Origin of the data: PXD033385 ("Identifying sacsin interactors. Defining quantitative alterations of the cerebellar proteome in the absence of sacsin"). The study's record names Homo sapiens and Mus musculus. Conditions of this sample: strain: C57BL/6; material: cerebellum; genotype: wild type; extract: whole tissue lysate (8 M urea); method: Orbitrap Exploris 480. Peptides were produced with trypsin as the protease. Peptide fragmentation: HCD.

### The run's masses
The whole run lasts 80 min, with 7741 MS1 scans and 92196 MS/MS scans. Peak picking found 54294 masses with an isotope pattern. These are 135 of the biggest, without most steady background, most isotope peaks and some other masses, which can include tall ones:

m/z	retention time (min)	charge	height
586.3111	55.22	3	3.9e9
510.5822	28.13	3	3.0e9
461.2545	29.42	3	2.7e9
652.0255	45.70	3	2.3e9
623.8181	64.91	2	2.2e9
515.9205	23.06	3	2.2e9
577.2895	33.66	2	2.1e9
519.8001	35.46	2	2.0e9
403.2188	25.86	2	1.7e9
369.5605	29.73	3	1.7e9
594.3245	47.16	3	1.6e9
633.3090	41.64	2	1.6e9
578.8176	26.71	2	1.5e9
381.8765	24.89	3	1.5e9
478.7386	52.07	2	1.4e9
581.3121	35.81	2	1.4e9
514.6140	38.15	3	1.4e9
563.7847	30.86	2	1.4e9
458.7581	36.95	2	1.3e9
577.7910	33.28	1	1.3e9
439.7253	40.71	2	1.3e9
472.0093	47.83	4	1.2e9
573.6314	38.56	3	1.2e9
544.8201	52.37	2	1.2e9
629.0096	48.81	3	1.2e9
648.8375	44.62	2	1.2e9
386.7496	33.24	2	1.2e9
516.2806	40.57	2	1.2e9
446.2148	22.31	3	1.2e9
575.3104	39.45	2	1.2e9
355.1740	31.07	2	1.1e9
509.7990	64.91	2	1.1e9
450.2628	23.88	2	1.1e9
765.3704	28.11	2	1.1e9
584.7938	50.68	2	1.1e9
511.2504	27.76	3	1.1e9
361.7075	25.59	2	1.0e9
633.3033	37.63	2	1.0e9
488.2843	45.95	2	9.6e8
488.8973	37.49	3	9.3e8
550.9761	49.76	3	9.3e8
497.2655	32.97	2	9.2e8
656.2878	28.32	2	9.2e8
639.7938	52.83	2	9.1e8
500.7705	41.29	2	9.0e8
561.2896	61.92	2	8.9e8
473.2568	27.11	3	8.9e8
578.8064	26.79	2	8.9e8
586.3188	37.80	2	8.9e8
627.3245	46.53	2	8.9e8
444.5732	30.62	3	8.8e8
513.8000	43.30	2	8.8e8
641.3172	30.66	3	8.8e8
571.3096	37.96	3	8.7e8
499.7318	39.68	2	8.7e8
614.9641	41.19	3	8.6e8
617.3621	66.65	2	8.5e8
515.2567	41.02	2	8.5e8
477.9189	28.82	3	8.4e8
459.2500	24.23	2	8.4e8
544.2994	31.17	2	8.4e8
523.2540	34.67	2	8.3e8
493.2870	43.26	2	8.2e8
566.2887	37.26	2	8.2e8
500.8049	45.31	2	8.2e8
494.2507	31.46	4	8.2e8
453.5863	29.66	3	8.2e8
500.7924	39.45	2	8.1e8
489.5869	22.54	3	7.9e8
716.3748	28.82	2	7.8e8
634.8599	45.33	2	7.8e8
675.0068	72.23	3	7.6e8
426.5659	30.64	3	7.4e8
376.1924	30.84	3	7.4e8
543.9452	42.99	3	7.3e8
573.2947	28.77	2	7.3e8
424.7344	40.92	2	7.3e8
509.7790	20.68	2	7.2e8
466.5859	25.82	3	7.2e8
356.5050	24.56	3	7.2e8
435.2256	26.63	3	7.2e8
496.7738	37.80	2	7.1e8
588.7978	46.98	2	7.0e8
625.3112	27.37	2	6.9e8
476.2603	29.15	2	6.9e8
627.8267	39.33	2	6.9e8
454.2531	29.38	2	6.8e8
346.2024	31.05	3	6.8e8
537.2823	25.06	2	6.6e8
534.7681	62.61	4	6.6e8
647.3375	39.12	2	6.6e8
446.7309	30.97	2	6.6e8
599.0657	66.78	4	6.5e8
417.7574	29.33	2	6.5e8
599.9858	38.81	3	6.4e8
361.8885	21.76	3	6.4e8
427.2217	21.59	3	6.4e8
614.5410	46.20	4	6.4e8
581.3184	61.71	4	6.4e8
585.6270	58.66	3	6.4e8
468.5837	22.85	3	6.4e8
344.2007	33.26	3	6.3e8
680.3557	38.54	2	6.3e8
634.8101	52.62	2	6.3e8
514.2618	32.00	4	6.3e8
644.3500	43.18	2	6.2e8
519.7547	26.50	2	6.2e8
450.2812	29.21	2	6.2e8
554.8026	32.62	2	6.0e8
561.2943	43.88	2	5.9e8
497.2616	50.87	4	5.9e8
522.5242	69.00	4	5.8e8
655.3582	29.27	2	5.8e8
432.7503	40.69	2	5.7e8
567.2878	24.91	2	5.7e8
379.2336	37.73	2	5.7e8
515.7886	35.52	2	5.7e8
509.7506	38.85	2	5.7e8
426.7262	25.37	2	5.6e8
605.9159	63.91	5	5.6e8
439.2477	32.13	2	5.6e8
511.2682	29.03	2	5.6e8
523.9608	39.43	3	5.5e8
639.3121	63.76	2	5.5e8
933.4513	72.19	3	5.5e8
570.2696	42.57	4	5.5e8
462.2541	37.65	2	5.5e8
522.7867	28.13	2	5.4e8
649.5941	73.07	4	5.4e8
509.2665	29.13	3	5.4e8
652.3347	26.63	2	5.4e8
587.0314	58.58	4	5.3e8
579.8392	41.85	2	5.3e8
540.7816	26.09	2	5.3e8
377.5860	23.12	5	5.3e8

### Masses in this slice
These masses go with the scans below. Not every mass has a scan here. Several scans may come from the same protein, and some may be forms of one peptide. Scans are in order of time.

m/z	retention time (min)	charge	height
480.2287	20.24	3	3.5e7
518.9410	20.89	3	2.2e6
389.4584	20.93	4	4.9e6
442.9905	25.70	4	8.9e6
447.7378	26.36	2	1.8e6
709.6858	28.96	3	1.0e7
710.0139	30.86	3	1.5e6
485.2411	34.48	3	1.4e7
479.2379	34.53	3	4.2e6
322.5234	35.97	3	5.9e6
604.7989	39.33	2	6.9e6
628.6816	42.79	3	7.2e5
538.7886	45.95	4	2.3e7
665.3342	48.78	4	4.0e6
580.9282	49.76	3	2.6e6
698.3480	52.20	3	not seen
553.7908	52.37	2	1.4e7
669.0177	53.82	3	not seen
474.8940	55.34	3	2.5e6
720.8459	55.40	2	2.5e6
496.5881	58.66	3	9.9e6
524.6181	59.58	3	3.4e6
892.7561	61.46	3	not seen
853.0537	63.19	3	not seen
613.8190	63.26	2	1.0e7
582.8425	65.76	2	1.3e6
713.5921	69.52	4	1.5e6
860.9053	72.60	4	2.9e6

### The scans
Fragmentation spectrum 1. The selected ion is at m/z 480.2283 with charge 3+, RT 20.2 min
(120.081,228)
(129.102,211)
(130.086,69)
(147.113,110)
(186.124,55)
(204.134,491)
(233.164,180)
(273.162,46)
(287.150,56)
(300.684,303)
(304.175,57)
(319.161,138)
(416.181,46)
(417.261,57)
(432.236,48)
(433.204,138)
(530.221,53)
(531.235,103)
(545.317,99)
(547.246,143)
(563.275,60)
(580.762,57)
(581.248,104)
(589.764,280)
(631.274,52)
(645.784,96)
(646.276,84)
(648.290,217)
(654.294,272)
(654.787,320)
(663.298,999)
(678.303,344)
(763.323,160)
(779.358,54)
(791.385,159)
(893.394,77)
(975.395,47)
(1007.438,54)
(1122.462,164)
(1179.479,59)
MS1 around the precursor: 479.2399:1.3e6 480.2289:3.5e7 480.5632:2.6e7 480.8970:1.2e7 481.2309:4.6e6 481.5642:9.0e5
Top candidate: IFRQMDTNNDGK
Posterior probability: 0.99
Protein: Hippocalcin-like protein 1 (Hpcal1, P62748) (or a close relative)
Labelled peaks: {"imm F": 120.081, "y1-H2O": 129.102, "y1-NH3": 130.086, "y1": 147.113, "y2-H2O": 186.124, "y2": 204.134, "a2": 233.164, "b4++": 273.162, "internal-FR": 304.175, "y3": 319.161, "y4-NH3": 416.181, "b3": 417.261, "internal-FRQ": 432.236, "y4": 433.204, "y5-NH3": 530.221, "internal-RQMD": 531.235, "b4": 545.317, "y5": 547.246, "internal-FRQM": 563.275, "y10-H2O++": 580.762, "y10-NH3++": 581.248, "y10++": 589.764, "y6-NH3": 631.274, "y6": 648.290, "y11-H2O++": 654.294, "y11-NH3++": 654.787, "y11++": 663.298, "y7": 763.323, "b6": 791.385}

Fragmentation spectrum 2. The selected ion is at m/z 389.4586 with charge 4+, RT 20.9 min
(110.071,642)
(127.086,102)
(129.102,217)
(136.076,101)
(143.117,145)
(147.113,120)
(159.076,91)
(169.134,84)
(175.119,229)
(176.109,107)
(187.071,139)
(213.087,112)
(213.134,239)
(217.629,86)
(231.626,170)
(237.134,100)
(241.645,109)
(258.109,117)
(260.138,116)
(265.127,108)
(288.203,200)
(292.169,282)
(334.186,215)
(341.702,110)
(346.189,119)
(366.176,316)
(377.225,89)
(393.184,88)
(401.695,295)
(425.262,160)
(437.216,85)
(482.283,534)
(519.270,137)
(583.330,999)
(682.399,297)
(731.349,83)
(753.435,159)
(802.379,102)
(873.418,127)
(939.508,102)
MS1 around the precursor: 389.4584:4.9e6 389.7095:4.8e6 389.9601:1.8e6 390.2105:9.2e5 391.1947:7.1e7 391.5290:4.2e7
Top candidate: PVHQGPDAAVTGHIR
Posterior probability: 0.99
Protein: Coatomer subunit beta (Copb1, Q9JIF7)
Labelled peaks: {"imm H": 110.071, "internal-TG": 159.076, "a2": 169.134, "y1": 175.119, "internal-DA": 187.071, "internal-PD": 213.087, "y3++": 213.134, "b4++": 231.626, "internal-VH": 237.134, "y4++": 241.645, "internal-DAA": 258.109, "b5++": 260.138, "y2": 288.203, "y5++": 292.169, "b3": 334.186, "y6++": 341.702, "y10+++": 346.189, "b7++": 366.176, "y7++": 377.225, "b8-NH3++": 393.184, "b8++": 401.695, "y3": 425.262, "b9++": 437.216, "y4": 482.283, "b5": 519.270, "y5": 583.330, "y6": 682.399, "b7": 731.349, "y7": 753.435, "b8": 802.379, "b9": 873.418, "y9": 939.508}

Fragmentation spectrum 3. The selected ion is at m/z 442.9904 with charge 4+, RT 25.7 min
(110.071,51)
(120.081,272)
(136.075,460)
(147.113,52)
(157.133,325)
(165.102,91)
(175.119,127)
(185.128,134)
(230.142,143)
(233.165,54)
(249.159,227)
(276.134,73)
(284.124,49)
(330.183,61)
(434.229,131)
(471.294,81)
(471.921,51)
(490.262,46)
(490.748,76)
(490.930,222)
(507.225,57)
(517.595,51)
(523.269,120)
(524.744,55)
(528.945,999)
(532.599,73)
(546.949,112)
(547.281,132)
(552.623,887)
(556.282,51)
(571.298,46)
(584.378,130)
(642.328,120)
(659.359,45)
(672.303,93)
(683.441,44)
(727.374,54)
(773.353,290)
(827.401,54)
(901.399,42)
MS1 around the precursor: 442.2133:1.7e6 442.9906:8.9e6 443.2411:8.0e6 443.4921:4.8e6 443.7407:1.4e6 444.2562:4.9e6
Top candidate: LANGLGREEAVAEGARR
Posterior probability: 0.99
Protein: Interferon regulatory factor 2-binding protein 1 (Irf2bp1, Q8R3Y8)
Labelled peaks: {"a2": 157.133, "y1": 175.119, "b2": 185.128, "y4++": 230.142, "y6++": 330.183, "y12+++": 434.229, "y13+++": 471.921, "y14+++": 490.930, "y15+++": 528.945, "b11-NH3++": 547.281, "y16+++": 552.623, "y5-NH3": 571.298, "y6-NH3": 642.328, "y6": 659.359, "y14-NH3++": 727.374}

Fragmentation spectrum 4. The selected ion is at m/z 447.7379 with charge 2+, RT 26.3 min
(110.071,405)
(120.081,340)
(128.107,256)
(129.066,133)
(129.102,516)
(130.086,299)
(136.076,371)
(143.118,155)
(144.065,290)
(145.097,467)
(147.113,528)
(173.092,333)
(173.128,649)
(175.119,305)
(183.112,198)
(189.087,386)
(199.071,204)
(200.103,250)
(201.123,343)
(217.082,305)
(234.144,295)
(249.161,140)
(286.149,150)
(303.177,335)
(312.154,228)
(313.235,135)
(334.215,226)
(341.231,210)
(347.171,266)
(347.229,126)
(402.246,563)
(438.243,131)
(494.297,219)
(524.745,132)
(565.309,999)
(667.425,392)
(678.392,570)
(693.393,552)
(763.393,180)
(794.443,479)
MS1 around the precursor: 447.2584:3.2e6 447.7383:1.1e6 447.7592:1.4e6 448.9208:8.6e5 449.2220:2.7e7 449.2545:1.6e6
Top candidate: DTLYVGAR
Posterior probability: 0.99
Protein: Semaphorin-4D (Sema4d, O09126)
Labelled peaks: {"imm Y": 136.076, "y1": 175.119, "a2": 189.087, "b2-H2O": 199.071, "b2": 217.082, "y3-NH3": 286.149, "y3": 303.177, "b3-H2O": 312.154, "y4": 402.246, "y5": 565.309, "y6": 678.392}

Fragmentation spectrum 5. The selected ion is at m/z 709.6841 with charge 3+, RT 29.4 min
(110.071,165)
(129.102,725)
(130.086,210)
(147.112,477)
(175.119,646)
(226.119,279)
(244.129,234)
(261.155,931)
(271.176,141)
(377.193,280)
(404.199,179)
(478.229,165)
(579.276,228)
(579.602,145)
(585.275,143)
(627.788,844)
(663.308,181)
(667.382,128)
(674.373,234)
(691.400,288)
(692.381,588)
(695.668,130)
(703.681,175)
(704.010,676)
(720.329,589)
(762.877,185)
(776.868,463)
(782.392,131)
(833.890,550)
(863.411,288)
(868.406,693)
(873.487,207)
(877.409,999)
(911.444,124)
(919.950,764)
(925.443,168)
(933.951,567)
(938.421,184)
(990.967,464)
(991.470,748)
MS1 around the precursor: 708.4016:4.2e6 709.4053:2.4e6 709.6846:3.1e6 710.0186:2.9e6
Top candidate: MPPRRDAMPSDANLNSINK
Posterior probability: 0.99
Protein: Protein phosphatase 3 catalytic subunit alpha (Ppp3ca, P63328)
Labelled peaks: {"y1-H2O": 129.102, "y1-NH3": 130.086, "y1": 147.112, "y2-NH3": 244.129, "y2": 261.155, "b6++": 377.193, "b7-NH3++": 404.199, "b8++": 478.229, "b11++": 627.788, "b12++": 663.308, "p-H2O+++": 703.681, "p-NH3+++": 704.010, "b13++": 720.329, "b14++": 776.868, "b15++": 833.890, "b16-H2O++": 868.406, "y8": 873.487, "b16++": 877.409, "b17-NH3++": 925.443, "b17++": 933.951, "b8-NH3": 938.421, "b18++": 990.967, "b18++ isotope": 991.470}

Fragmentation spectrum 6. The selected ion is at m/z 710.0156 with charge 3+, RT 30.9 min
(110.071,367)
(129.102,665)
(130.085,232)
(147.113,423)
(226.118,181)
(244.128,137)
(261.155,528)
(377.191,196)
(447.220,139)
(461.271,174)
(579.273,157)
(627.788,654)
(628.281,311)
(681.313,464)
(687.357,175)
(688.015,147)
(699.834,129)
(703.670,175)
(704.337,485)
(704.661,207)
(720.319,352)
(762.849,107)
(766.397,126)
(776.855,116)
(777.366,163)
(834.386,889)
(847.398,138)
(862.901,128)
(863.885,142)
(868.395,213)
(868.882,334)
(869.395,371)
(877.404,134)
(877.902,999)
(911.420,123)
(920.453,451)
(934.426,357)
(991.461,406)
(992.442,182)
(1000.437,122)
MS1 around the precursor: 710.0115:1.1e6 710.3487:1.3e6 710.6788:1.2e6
Against scan 5, this peptide measures about 0.99 Da heavier. The peaks in common include scan 5's b6++, b11++, b13++, y1 and y2. Shifted by that mass, divided by the ion's charge: scan 5's b15++ to 834.386, b16++ to 877.902, b18++ to 991.461.
Top candidate: MPPRRDAMPSDANLN[Deamidated]SINK
Posterior probability: 0.70
Competing matches: MPPRRDAMPSDAN[Deamidated]LNSINK (0.15)
Protein: Protein phosphatase 3 catalytic subunit alpha (Ppp3ca, P63328), if the peptide is right
Labelled peaks (top candidate): {"y1-H2O": 129.102, "y1-NH3": 130.085, "y1": 147.113, "y2-NH3": 244.128, "y2": 261.155, "b6++": 377.191, "y4": 461.271, "b11++": 627.788, "p-NH3+++": 704.337, "b13++": 720.319, "b15++": 834.386, "b16-H2O++": 868.882, "b16-NH3++": 869.395, "b16++": 877.902, "b17++": 934.426, "b18++": 991.461}

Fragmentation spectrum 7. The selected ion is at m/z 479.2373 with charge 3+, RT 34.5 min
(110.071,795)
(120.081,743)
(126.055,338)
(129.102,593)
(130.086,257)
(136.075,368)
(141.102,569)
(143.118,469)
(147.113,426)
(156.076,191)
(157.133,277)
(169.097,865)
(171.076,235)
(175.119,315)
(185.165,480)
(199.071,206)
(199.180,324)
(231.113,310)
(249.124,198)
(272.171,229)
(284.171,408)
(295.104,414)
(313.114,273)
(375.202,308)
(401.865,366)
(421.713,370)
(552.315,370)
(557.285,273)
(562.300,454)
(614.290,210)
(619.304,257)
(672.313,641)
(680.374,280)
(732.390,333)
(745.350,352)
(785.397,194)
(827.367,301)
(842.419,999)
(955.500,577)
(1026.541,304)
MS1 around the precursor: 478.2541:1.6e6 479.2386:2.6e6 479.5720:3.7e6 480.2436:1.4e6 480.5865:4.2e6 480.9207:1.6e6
Top candidate: [Glu->pyro-Glu]-ESNPALGIDC[Carbamidomethyl]LHK
Posterior probability: 0.70
Protein: T-complex protein 1 subunit epsilon (Cct5, P80316), if the peptide is right
Labelled peaks: {"imm H": 110.071, "y1-H2O": 129.102, "y1-NH3": 130.086, "internal-PA-CO": 141.102, "y1": 147.113, "internal-PA": 169.097, "a2": 171.076, "b2": 199.071, "y2": 284.171, "b3-H2O": 295.104, "b3": 313.114, "y10+++": 375.202, "y7++": 421.713, "y4": 557.285, "y10++": 562.300, "y5": 672.313, "y6": 785.397, "y7": 842.419, "y8": 955.500, "y9": 1026.541}

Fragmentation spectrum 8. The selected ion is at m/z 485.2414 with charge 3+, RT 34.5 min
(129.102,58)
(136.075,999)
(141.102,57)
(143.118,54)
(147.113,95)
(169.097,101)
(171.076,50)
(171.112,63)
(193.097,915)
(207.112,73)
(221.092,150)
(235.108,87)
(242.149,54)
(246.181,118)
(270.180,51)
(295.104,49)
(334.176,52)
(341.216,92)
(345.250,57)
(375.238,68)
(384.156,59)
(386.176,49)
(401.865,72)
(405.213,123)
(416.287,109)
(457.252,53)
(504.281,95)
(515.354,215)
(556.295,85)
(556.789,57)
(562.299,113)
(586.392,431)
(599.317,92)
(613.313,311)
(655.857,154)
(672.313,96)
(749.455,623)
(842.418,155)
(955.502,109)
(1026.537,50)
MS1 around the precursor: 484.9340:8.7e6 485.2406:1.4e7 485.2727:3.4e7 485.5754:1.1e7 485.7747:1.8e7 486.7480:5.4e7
Top candidate: ESNPALGIDC[Carbamidomethyl]LHK
Posterior probability: 0.90
Protein: T-complex protein 1 subunit epsilon (Cct5, P80316)
Labelled peaks: {"y1-H2O": 129.102, "y1": 147.113, "y10++": 562.299, "y5": 672.313, "y7": 842.418, "y8": 955.502, "y9": 1026.537}
Looks chimeric with: GYYAVAVVK (2+, m/z 485.27): b2 221.092, y2 246.181, y3 345.250, b3 384.156, y4 416.287, y5 515.354, y6 586.392, y7 749.455

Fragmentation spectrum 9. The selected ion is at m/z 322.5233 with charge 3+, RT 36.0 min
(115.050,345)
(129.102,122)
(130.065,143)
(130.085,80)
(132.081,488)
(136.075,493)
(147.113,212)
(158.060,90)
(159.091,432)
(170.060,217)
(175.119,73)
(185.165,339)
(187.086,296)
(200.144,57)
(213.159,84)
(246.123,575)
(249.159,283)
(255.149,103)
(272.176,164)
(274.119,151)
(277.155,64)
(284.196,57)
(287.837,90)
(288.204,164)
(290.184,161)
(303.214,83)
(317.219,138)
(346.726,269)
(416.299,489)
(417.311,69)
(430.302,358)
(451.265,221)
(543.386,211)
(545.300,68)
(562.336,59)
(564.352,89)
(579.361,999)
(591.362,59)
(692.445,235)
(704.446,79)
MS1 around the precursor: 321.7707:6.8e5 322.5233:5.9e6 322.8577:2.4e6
Top candidate: SWLYLRK
Posterior probability: 0.99
Protein: Platelet-activating factor acetylhydrolase (Pla2g7, Q60963)
Labelled peaks: {"y1-H2O": 129.102, "y1-NH3": 130.085, "imm Y": 136.075, "y1": 147.113, "imm W": 159.091, "a2": 246.123, "internal-LY-CO": 249.159, "b2": 274.119, "internal-LY": 277.155, "y4++": 290.184, "y2": 303.214, "y5++": 346.726, "y3": 416.299, "y4-NH3": 562.336, "y4": 579.361, "y5": 692.445}

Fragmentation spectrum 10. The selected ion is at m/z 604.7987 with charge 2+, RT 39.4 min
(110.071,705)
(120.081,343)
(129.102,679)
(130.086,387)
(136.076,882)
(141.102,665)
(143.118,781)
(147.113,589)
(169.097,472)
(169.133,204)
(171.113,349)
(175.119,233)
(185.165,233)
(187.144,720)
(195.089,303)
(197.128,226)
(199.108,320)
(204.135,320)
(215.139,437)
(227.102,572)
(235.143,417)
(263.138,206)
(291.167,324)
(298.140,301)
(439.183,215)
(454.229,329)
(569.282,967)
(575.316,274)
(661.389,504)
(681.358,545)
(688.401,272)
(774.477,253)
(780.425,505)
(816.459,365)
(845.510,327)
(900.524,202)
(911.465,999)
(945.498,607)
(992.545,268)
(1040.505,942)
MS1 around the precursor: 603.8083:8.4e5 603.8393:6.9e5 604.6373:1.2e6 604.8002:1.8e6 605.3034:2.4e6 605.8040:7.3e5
Top candidate: APEMVNLYSGK
Posterior probability: 0.90
Protein: AP2-associated protein kinase 1 (Aak1, Q3UHJ0)
Labelled peaks: {"y1-H2O": 129.102, "y1-NH3": 130.086, "imm Y": 136.076, "a2": 141.102, "y1": 147.113, "b2": 169.097, "internal-PE-CO": 199.108, "y2": 204.135, "internal-PE": 227.102, "y3": 291.167, "b3": 298.140, "y4": 454.229, "y10++": 569.282, "y6": 681.358, "y7": 780.425, "y8": 911.465, "y9": 1040.505}

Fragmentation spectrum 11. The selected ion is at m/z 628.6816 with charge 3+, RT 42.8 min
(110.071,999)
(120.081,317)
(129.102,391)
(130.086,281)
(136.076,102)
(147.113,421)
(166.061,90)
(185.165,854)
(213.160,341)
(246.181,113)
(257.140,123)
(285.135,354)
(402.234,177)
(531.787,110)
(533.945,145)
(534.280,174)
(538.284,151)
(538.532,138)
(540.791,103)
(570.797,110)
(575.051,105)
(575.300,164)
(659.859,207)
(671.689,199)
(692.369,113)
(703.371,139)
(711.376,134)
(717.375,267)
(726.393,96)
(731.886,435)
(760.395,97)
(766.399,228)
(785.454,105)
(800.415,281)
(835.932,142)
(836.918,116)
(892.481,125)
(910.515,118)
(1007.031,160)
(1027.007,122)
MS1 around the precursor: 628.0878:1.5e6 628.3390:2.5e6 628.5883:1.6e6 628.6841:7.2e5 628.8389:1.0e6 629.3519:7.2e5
Top candidate: RILSDVTHSAVFGVPASK
Posterior probability: 0.90
Protein: AP2-associated protein kinase 1 (Aak1, Q3UHJ0)
Labelled peaks: {"imm H": 110.071, "imm F": 120.081, "y1-H2O": 129.102, "y1-NH3": 130.086, "y1": 147.113, "y4": 402.234, "b10-H2O++": 531.787, "b10++": 540.791, "b13++": 692.369, "b7": 785.454}

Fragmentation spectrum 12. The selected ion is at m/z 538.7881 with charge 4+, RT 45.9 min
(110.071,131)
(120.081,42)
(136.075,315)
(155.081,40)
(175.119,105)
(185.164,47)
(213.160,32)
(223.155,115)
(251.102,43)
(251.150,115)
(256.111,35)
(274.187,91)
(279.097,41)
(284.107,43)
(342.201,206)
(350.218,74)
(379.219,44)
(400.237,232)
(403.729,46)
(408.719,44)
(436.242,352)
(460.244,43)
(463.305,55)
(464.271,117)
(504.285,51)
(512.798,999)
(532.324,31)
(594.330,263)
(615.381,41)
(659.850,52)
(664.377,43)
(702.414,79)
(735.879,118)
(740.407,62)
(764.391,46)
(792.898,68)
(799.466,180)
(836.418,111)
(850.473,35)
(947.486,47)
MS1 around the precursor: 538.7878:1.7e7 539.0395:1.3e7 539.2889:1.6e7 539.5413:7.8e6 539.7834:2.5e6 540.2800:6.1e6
Top candidate: HIVLSGGST[Dehydrated]MYPGLPSRLER
Posterior probability: 0.55
Competing matches: HIVLSGGS[Dehydrated]TMYPGLPSRLER (0.30)
Protein: Actin-related protein 2 (Actr2, P61161)
Labelled peaks (top candidate): {"imm H": 110.071, "imm Y": 136.075, "internal-PG": 155.081, "y1": 175.119, "internal-IV-CO": 185.164, "internal-IV": 213.160, "a2": 223.155, "b2": 251.150, "y9+++": 342.201, "b3": 350.218, "y6++": 379.219, "b9-H2O++": 408.719, "b4": 463.305, "y8++": 464.271, "y9-NH3++": 504.285, "y9++": 512.798, "b5-H2O": 532.324, "y10++": 594.330, "y11++": 659.850, "b7": 664.377, "y13-H2O++": 735.879, "y6-NH3": 740.407, "y14-H2O++": 764.391, "y15-H2O++": 792.898, "y16-H2O++": 836.418}

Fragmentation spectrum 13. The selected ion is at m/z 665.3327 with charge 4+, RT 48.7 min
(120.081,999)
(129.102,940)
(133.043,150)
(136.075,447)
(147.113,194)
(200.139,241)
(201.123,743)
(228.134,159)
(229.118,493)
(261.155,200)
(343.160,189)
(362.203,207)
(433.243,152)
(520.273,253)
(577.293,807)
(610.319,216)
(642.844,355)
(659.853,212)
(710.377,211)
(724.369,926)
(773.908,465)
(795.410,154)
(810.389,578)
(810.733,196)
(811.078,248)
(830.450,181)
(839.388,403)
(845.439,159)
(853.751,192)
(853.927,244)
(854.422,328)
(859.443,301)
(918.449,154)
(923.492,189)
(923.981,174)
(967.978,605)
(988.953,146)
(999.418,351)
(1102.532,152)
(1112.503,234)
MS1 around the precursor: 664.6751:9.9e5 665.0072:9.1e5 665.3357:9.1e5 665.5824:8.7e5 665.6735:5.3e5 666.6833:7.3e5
Top candidate: VENILLHDRGHYVLC[Carbamidomethyl]DFGSATNK
Posterior probability: 0.99
Protein: AP2-associated protein kinase 1 (Aak1, Q3UHJ0)
Labelled peaks: {"imm F": 120.081, "y1-H2O": 129.102, "imm C(cam)": 133.043, "imm Y": 136.075, "y1": 147.113, "internal-NI-CO": 200.139, "a2": 201.123, "internal-NI": 228.134, "b2": 229.118, "y2": 261.155, "b3": 343.160, "y3": 362.203, "y4": 433.243, "y5": 520.273, "y6": 577.293, "b11++": 642.844, "b13++": 773.908, "y21+++": 810.733, "b14++": 830.450, "y8": 839.388, "y22+++": 853.751, "b16++": 967.978, "y17++": 988.953, "y9": 999.418, "y10": 1112.503}

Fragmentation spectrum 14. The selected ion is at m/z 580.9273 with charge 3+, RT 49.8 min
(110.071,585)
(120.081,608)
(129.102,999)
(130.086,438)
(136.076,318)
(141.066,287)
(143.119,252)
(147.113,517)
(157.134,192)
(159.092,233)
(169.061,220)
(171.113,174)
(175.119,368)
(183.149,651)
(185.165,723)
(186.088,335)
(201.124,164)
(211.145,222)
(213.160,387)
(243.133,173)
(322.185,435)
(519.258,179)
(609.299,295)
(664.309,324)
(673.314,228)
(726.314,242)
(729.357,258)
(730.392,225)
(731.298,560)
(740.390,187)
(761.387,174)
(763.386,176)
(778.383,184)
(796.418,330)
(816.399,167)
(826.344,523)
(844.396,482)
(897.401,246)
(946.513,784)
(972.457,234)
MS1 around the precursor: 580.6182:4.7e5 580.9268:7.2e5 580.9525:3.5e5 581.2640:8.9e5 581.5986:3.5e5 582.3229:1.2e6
Top candidate: DGRWSELAGC[Carbamidomethyl]TADFR
Posterior probability: 0.99
Protein: Vesicular integral-membrane protein VIP36 (Lman2, Q9DBH5)
Labelled peaks: {"imm F": 120.081, "imm W": 159.092, "y1": 175.119, "y2": 322.185, "y5": 609.299, "b6": 731.298, "a7": 816.399, "y7": 826.344, "b7": 844.396, "y8": 897.401, "b9": 972.457}

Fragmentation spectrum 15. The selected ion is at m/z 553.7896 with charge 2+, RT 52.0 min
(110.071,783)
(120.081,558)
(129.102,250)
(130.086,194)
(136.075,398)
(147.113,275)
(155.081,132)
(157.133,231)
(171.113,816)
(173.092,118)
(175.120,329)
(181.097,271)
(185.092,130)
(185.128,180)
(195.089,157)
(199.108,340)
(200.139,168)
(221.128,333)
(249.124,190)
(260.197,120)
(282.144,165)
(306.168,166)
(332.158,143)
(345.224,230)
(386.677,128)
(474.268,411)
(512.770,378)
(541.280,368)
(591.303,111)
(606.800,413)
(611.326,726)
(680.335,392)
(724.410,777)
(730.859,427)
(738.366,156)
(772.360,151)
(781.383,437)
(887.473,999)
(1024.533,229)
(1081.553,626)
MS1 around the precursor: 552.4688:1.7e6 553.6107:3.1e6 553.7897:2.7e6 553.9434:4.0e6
Top candidate: LGSVSASDKDK
Posterior probability: 0.25
Competing matches: TPPMFLC[Carbamidomethyl]IK (0.15)
Protein: Olfactory receptor 3A10 (Or3a10, Q60891), if the peptide is right
Labelled peaks (top candidate): {"y1-H2O": 129.102, "y1-NH3": 130.086, "y1": 147.113, "b2": 171.113}

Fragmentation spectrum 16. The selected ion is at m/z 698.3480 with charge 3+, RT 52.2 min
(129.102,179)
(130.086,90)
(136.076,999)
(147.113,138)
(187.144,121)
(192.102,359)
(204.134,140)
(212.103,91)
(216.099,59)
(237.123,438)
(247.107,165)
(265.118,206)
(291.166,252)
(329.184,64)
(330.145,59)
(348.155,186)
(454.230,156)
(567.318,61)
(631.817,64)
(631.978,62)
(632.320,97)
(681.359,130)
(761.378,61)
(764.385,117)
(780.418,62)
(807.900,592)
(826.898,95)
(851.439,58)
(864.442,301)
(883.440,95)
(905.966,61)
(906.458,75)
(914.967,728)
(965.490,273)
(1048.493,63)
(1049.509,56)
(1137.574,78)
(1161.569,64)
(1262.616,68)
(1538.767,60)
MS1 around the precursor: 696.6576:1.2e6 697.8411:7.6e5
Against scan 10, this peptide measures about 884.44 Da heavier. Recurring here: that scan's y1, y2, y3, y4, y6 and y7.
Top candidate: YTTLSYRAPEMVNLYSGK
Posterior probability: 0.99
Protein: AP2-associated protein kinase 1 (Aak1, Q3UHJ0)
Labelled peaks: {"y1-H2O": 129.102, "y1-NH3": 130.086, "imm Y": 136.076, "y1": 147.113, "y2": 204.134, "a2": 237.123, "b2-H2O": 247.107, "b2": 265.118, "y3": 291.166, "b3-H2O": 348.155, "y4": 454.230, "y5": 567.318, "y6": 681.359, "y13++": 764.385, "y7": 780.418, "y14++": 807.900, "y15++": 864.442, "y16-H2O++": 905.966, "y16-NH3++": 906.458, "y16++": 914.967, "y17++": 965.490}

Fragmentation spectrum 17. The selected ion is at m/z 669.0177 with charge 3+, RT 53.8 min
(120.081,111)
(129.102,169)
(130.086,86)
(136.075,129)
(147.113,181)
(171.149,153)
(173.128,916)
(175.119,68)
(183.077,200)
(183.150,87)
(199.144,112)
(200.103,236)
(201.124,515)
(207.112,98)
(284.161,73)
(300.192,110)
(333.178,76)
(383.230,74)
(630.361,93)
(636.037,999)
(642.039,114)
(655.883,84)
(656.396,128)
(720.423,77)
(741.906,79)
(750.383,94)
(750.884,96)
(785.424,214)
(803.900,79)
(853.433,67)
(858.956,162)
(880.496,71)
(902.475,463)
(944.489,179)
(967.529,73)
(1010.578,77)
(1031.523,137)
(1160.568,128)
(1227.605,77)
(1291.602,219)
Top candidate: TVVVTTIMESPYVM[Oxidation]YKK
Posterior probability: 0.99
Protein: Glutamate receptor 4 (Gria4, Q9Z2W8)
Labelled peaks: {"y1-H2O": 129.102, "y1-NH3": 130.086, "imm Y": 136.075, "y1": 147.113, "a2": 173.128, "b2": 201.124, "b3": 300.192, "y13++": 803.900, "y14++": 853.433, "y7-CH4SO": 880.496, "y7": 944.489, "y8-CH4SO": 967.529, "y8": 1031.523, "y9": 1160.568, "y10-CH4SO": 1227.605, "y10": 1291.602}

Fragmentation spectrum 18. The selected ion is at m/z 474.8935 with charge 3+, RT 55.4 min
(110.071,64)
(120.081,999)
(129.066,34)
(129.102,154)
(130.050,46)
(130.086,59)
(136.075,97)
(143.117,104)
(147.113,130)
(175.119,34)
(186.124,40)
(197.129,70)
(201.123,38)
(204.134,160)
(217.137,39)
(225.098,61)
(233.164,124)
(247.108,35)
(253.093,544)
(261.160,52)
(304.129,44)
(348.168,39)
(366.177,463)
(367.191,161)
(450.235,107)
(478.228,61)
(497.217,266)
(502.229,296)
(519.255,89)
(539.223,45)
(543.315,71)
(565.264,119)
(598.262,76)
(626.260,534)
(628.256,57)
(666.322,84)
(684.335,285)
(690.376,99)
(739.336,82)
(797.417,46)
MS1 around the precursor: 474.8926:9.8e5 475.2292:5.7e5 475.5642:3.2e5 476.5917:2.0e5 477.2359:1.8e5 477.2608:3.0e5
Top candidate: DHIMEIFST[Dehydrated]YGK
Posterior probability: 0.80
Competing matches: DHIMEIFS[Dehydrated]TYGK (0.10)
Protein: RNA-binding protein with serine-rich domain 1 (Rnps1, Q99M28)
Labelled peaks (top candidate): {"imm H": 110.071, "imm F": 120.081, "y1-H2O": 129.102, "y1-NH3": 130.086, "imm Y": 136.075, "y1": 147.113, "y2-H2O": 186.124, "y2": 204.134, "a2": 225.098, "internal-IF-CO": 233.164, "internal-T[Dehydrated]Y": 247.108, "b2": 253.093, "internal-IF": 261.160, "internal-T[Dehydrated]YG": 304.129, "b3-H2O": 348.168, "b3": 366.177, "y4": 450.235, "b4": 497.217, "y5-H2O": 519.255, "a5": 598.262, "b5": 626.260, "y6-H2O": 666.322, "y6": 684.335, "b6": 739.336, "y7": 797.417}

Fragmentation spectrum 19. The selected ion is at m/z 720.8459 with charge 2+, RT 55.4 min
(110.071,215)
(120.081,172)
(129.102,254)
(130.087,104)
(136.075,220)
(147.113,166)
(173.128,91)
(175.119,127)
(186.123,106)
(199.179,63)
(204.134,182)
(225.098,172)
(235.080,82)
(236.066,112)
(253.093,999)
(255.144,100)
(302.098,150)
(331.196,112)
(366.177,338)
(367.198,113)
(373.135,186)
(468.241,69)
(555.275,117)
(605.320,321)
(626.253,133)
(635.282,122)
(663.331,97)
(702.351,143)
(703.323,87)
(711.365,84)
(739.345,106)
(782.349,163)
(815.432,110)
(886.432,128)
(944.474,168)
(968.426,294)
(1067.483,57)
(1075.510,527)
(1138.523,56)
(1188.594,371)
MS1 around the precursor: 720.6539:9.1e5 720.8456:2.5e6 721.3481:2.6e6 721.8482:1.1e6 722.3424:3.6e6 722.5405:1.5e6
Top candidate: DHIMEIFSTYGK
Posterior probability: 0.99
Protein: RNA-binding protein with serine-rich domain 1 (Rnps1, Q99M28)
Labelled peaks: {"imm H": 110.071, "imm F": 120.081, "y1-H2O": 129.102, "y1-NH3": 130.087, "imm Y": 136.075, "y1": 147.113, "y2-H2O": 186.123, "y2": 204.134, "a2": 225.098, "b2-H2O": 235.080, "b2": 253.093, "b3": 366.177, "y3": 367.198, "y4": 468.241, "y5": 555.275, "b5": 626.253, "y11++": 663.331, "y6": 702.351, "b6": 739.345, "y7": 815.432, "y8": 944.474, "y9": 1075.510, "y10": 1188.594}

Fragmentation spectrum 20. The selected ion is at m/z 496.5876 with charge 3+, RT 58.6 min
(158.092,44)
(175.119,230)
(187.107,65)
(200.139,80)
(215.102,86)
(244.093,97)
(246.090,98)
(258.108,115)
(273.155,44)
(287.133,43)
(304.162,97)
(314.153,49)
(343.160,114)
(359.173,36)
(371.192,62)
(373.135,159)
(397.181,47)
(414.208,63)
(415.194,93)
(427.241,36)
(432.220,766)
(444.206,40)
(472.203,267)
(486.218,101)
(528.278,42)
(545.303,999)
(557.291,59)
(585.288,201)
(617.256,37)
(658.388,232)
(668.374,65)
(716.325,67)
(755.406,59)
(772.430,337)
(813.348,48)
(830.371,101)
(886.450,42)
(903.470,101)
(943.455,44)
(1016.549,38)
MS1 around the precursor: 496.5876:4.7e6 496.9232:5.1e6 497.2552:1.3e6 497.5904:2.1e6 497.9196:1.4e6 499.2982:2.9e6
Top candidate: VDQEIMNIIQER
Posterior probability: 0.99
Protein: NADH dehydrogenase [ubiquinone] 1 beta subcomplex subunit 10 (Ndufb10, Q9DCS9)
Labelled peaks: {"y1-NH3": 158.092, "y1": 175.119, "a2": 187.107, "b2": 215.102, "internal-DQ": 244.093, "internal-MN": 246.090, "internal-QE": 258.108, "y4++": 273.155, "y2-NH3": 287.133, "y2": 304.162, "b3": 343.160, "internal-IMN": 359.173, "internal-QEI": 371.192, "internal-DQE": 373.135, "y3-H2O": 414.208, "y3-NH3": 415.194, "y3": 432.220, "a4": 444.206, "b4": 472.203, "internal-DQEI": 486.218, "y4-NH3": 528.278, "y4": 545.303, "a5": 557.291, "b5": 585.288, "y5": 658.388, "b6": 716.325, "y6-NH3": 755.406, "y6": 772.430, "b7-NH3": 813.348, "b7": 830.371, "y7-NH3": 886.450, "y7": 903.470, "b8": 943.455, "y8": 1016.549}

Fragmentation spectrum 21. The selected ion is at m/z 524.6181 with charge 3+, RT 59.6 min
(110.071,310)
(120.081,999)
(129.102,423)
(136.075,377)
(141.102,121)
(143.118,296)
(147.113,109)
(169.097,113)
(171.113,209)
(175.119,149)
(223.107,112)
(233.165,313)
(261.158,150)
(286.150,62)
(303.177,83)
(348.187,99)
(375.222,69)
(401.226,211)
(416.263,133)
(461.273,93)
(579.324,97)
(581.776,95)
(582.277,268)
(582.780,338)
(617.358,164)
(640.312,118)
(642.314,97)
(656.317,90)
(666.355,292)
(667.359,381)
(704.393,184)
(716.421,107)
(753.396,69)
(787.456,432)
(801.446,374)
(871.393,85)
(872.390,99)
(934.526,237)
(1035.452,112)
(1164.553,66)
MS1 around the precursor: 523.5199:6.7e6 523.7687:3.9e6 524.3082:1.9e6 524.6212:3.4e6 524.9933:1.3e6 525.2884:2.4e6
Top candidate: GLTPTGMLPSGVLSGGK
Posterior probability: 0.99
Protein: Protein phosphatase 3 catalytic subunit alpha (Ppp3ca, P63328)
Labelled peaks: {"y1-H2O": 129.102, "a2": 143.118, "y1": 147.113, "b2": 171.113, "y3": 261.158, "y4": 348.187, "y9++": 401.226, "y5": 461.273, "y7": 617.358, "b7-H2O": 640.312, "y8": 704.393, "b8-H2O": 753.396, "y9": 801.446}

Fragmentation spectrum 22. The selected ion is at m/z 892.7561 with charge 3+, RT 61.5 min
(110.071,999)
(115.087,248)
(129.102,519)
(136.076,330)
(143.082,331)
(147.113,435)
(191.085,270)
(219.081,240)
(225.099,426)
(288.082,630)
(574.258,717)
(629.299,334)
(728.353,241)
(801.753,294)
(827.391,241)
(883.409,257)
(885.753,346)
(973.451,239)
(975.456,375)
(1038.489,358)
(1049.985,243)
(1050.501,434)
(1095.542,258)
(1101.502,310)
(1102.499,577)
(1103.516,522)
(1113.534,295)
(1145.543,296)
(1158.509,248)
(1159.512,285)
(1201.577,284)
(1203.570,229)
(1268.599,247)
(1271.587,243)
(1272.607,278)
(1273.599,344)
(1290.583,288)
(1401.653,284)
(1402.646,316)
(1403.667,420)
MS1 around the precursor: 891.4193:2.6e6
Top candidate: DGDVTITNDGATILSMM[Oxidation]DVDHQIAK
Posterior probability: 0.55
Competing matches: DGDVTITNDGATILSM[Oxidation]MDVDHQIAK (0.35)
Protein: T-complex protein 1 subunit epsilon (Cct5, P80316)
Labelled peaks (top candidate): {"imm H": 110.071, "y1-H2O": 129.102, "y1": 147.113, "b3": 288.082, "y19++": 1038.489, "y24-NH3++": 1272.607, "b13": 1273.599, "y11": 1290.583, "y12": 1403.667}

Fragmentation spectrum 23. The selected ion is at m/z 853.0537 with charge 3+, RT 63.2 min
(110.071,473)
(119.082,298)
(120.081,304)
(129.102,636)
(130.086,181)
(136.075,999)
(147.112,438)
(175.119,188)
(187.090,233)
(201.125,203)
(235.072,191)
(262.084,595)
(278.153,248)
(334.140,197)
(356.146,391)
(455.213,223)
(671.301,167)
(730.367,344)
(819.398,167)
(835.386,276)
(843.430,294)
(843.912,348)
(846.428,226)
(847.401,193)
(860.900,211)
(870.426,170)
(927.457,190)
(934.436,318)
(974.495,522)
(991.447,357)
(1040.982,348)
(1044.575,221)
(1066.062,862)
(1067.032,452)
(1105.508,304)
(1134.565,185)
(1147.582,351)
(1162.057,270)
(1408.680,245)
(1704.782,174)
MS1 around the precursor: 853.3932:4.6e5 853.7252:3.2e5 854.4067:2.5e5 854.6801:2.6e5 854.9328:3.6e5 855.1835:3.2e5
Top candidate: SM[Oxidation]LEVNYPMENGIVRNWDDMK
Posterior probability: 0.90
Protein: Actin-related protein 2 (Actr2, P61161)
Labelled peaks: {"y1-H2O": 129.102, "y1-NH3": 130.086, "imm Y": 136.075, "y1": 147.112, "b2": 235.072, "y2": 278.153, "y15++": 934.436, "y16++": 991.447, "y17++": 1040.982, "y18++": 1105.508, "y19++": 1162.057, "y14": 1704.782}

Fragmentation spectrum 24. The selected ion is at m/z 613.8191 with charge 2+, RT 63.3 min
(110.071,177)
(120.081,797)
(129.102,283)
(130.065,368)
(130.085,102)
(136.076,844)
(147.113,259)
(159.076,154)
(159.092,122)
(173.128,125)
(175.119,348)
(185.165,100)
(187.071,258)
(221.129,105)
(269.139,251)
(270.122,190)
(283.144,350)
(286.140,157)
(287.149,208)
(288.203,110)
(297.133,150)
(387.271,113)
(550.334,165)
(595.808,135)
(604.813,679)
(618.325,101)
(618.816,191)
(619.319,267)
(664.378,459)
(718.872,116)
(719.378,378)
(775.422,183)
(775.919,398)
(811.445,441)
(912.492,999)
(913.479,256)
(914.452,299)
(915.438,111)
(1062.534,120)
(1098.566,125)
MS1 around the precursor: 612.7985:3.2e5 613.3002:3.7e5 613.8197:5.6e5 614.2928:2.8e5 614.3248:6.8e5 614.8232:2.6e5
Top candidate: QWTFNYVLR
Posterior probability: 0.99
Protein: Rab-like protein 6 (Rabl6, Q5U3K5)
Labelled peaks: {"imm F": 120.081, "imm Y": 136.076, "imm W": 159.092, "y1": 175.119, "a2": 287.149, "y2": 288.203, "b2-H2O": 297.133, "y3": 387.271, "y4": 550.334, "p-H2O++": 604.813, "y5": 664.378, "y6": 811.445, "y7": 912.492, "y8": 1098.566}

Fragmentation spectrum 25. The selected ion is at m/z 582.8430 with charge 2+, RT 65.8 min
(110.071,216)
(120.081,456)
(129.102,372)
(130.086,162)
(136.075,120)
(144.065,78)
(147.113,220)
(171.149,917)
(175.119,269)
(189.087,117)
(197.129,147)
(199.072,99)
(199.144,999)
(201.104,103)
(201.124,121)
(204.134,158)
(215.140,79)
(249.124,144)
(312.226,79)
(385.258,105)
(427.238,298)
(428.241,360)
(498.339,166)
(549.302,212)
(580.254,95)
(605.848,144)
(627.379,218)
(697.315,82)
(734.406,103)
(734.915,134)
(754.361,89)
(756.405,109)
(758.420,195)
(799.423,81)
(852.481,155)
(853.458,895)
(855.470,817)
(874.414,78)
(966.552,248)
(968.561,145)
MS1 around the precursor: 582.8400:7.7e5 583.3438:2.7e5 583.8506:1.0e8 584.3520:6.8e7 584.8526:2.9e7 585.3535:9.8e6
Top candidate: VVLPM[Oxidation]E[Dehydrated]LPIR
Posterior probability: 0.85
Protein: Cytochrome c oxidase subunit 2 (Mtco2, P00405)
Labelled peaks: {"a2": 171.149, "y1": 175.119, "b2": 199.144, "b3": 312.226, "y3": 385.258, "y7++": 427.238, "y4": 498.339, "y6": 756.405, "y7": 853.458, "y8": 966.552}

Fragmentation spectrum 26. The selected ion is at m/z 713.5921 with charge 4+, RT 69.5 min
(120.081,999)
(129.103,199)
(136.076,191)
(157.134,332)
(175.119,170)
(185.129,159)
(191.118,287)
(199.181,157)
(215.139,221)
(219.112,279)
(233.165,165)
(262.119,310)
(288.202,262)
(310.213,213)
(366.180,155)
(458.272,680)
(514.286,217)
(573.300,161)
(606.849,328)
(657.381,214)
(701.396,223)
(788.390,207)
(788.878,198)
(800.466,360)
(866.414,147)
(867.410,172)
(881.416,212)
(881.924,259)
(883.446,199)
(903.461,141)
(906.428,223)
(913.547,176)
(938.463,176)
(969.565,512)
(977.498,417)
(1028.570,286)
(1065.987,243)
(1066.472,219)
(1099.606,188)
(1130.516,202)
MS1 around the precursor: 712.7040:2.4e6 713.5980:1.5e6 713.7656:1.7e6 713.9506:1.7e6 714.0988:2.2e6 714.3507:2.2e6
Top candidate: FAFLLESTMNEYIEQRKPC[Carbamidomethyl]DTMK
Posterior probability: 0.60
Protein: Glutamate receptor 4 (Gria4, Q9Z2W8) (or a close relative), if the peptide is right
Labelled peaks: {"imm F": 120.081, "y1-H2O": 129.103, "imm Y": 136.076, "a2": 191.118, "b2": 219.112, "b3": 366.180, "y14++": 906.428, "y17++": 1065.987, "y18++": 1130.516}

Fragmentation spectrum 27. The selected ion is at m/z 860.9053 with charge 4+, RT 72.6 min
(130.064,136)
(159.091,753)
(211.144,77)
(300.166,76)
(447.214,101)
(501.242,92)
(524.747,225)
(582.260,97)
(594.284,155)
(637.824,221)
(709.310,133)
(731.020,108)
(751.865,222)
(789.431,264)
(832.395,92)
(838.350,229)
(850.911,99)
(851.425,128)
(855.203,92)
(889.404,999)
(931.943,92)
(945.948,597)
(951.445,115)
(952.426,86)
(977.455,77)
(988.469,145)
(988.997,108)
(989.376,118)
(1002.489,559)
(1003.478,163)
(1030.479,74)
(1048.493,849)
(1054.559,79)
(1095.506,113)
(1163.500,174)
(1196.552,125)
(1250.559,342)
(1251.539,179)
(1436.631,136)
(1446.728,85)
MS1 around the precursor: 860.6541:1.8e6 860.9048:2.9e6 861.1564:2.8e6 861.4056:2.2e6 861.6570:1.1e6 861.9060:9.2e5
Top candidate: LDRFKEPPAYGPMC[Carbamidomethyl]DILWSDPLEDFGNEK via the M+1 peak
Posterior probability: 0.99
Protein: Protein phosphatase 3 catalytic subunit alpha (Ppp3ca, P63328)
Labelled peaks: {"imm W": 159.091, "internal-PL": 211.144, "internal-LW": 300.166, "y4": 447.214, "y9++": 524.747, "y10++": 582.260, "y5": 594.284, "b11++": 637.824, "y6": 709.310, "b13++": 751.865, "b6": 789.431, "y7": 838.350, "b15++": 889.404, "b16++": 945.948, "y8": 951.445, "b17++": 1002.489, "y9-H2O": 1030.479, "y9": 1048.493, "b9": 1054.559, "b18++": 1095.506, "y10": 1163.500, "b20++": 1196.552, "y11": 1250.559, "y12": 1436.631}

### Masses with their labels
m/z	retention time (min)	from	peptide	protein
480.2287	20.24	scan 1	IFRQMDTNNDGK	Hpcal1 (or a close relative)
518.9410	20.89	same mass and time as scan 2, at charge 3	PVHQGPDAAVTGHIR	Copb1
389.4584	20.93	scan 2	PVHQGPDAAVTGHIR	Copb1
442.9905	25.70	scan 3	LANGLGREEAVAEGARR	Irf2bp1
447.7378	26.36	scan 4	DTLYVGAR	Sema4d
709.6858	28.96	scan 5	MPPRRDAMPSDANLNSINK	Ppp3ca
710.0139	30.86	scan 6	MPPRRDAMPSDANLN[Deamidated]SINK (uncertain)	Ppp3ca, if the peptide is right
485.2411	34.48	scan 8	ESNPALGIDC[Carbamidomethyl]LHK	Cct5
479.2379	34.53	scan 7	[Glu->pyro-Glu]-ESNPALGIDC[Carbamidomethyl]LHK (uncertain)	Cct5, if the peptide is right
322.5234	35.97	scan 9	SWLYLRK	Pla2g7
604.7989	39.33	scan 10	APEMVNLYSGK	Aak1
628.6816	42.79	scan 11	RILSDVTHSAVFGVPASK	Aak1
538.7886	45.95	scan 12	HIVLSGGST[Dehydrated]MYPGLPSRLER (site uncertain)	Actr2
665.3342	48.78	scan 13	VENILLHDRGHYVLC[Carbamidomethyl]DFGSATNK	Aak1
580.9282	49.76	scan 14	DGRWSELAGC[Carbamidomethyl]TADFR	Lman2
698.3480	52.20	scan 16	YTTLSYRAPEMVNLYSGK	Aak1
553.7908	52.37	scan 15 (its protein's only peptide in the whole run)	LGSVSASDKDK (only a guess)	Or3a10, if the peptide is right (rests on one peptide)
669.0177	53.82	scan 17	TVVVTTIMESPYVM[Oxidation]YKK	Gria4
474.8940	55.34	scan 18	DHIMEIFST[Dehydrated]YGK (site uncertain)	Rnps1
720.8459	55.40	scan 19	DHIMEIFSTYGK	Rnps1
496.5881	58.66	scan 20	VDQEIMNIIQER	Ndufb10
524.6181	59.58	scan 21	GLTPTGMLPSGVLSGGK	Ppp3ca
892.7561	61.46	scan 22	DGDVTITNDGATILSMM[Oxidation]DVDHQIAK (site uncertain)	Cct5
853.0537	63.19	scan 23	SM[Oxidation]LEVNYPMENGIVRNWDDMK	Actr2
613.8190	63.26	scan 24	QWTFNYVLR	Rabl6
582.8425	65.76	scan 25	VVLPM[Oxidation]E[Dehydrated]LPIR	Mtco2
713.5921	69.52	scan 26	FAFLLESTMNEYIEQRKPC[Carbamidomethyl]DTMK (uncertain)	Gria4 (or a close relative), if the peptide is right
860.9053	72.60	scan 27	LDRFKEPPAYGPMC[Carbamidomethyl]DILWSDPLEDFGNEK via the M+1 peak	Ppp3ca

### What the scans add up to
- Scans 5, 21 and 27: 3 peptides of Protein phosphatase 3 catalytic subunit alpha (Ppp3ca, P63328). These scans cover residues 215-243, 425-441 and 483-501 of its 521 residues. Scan 6 may belong here too.
- Scans 8 and 22: 2 peptides of T-complex protein 1 subunit epsilon (Cct5, P80316). These scans cover residues 65-89 and 484-496 of its 541 residues. Scan 7 may belong here too.
- Scans 10, 11, 13 and 16: 4 peptides of AP2-associated protein kinase 1 (Aak1, Q3UHJ0). These scans cover residues 179-201, 220-237 and 632-649 of its 959 residues.
- Scans 12 and 23: 2 peptides of Actin-related protein 2 (Actr2, P61161). These scans cover residues 66-86 and 300-319 of its 394 residues.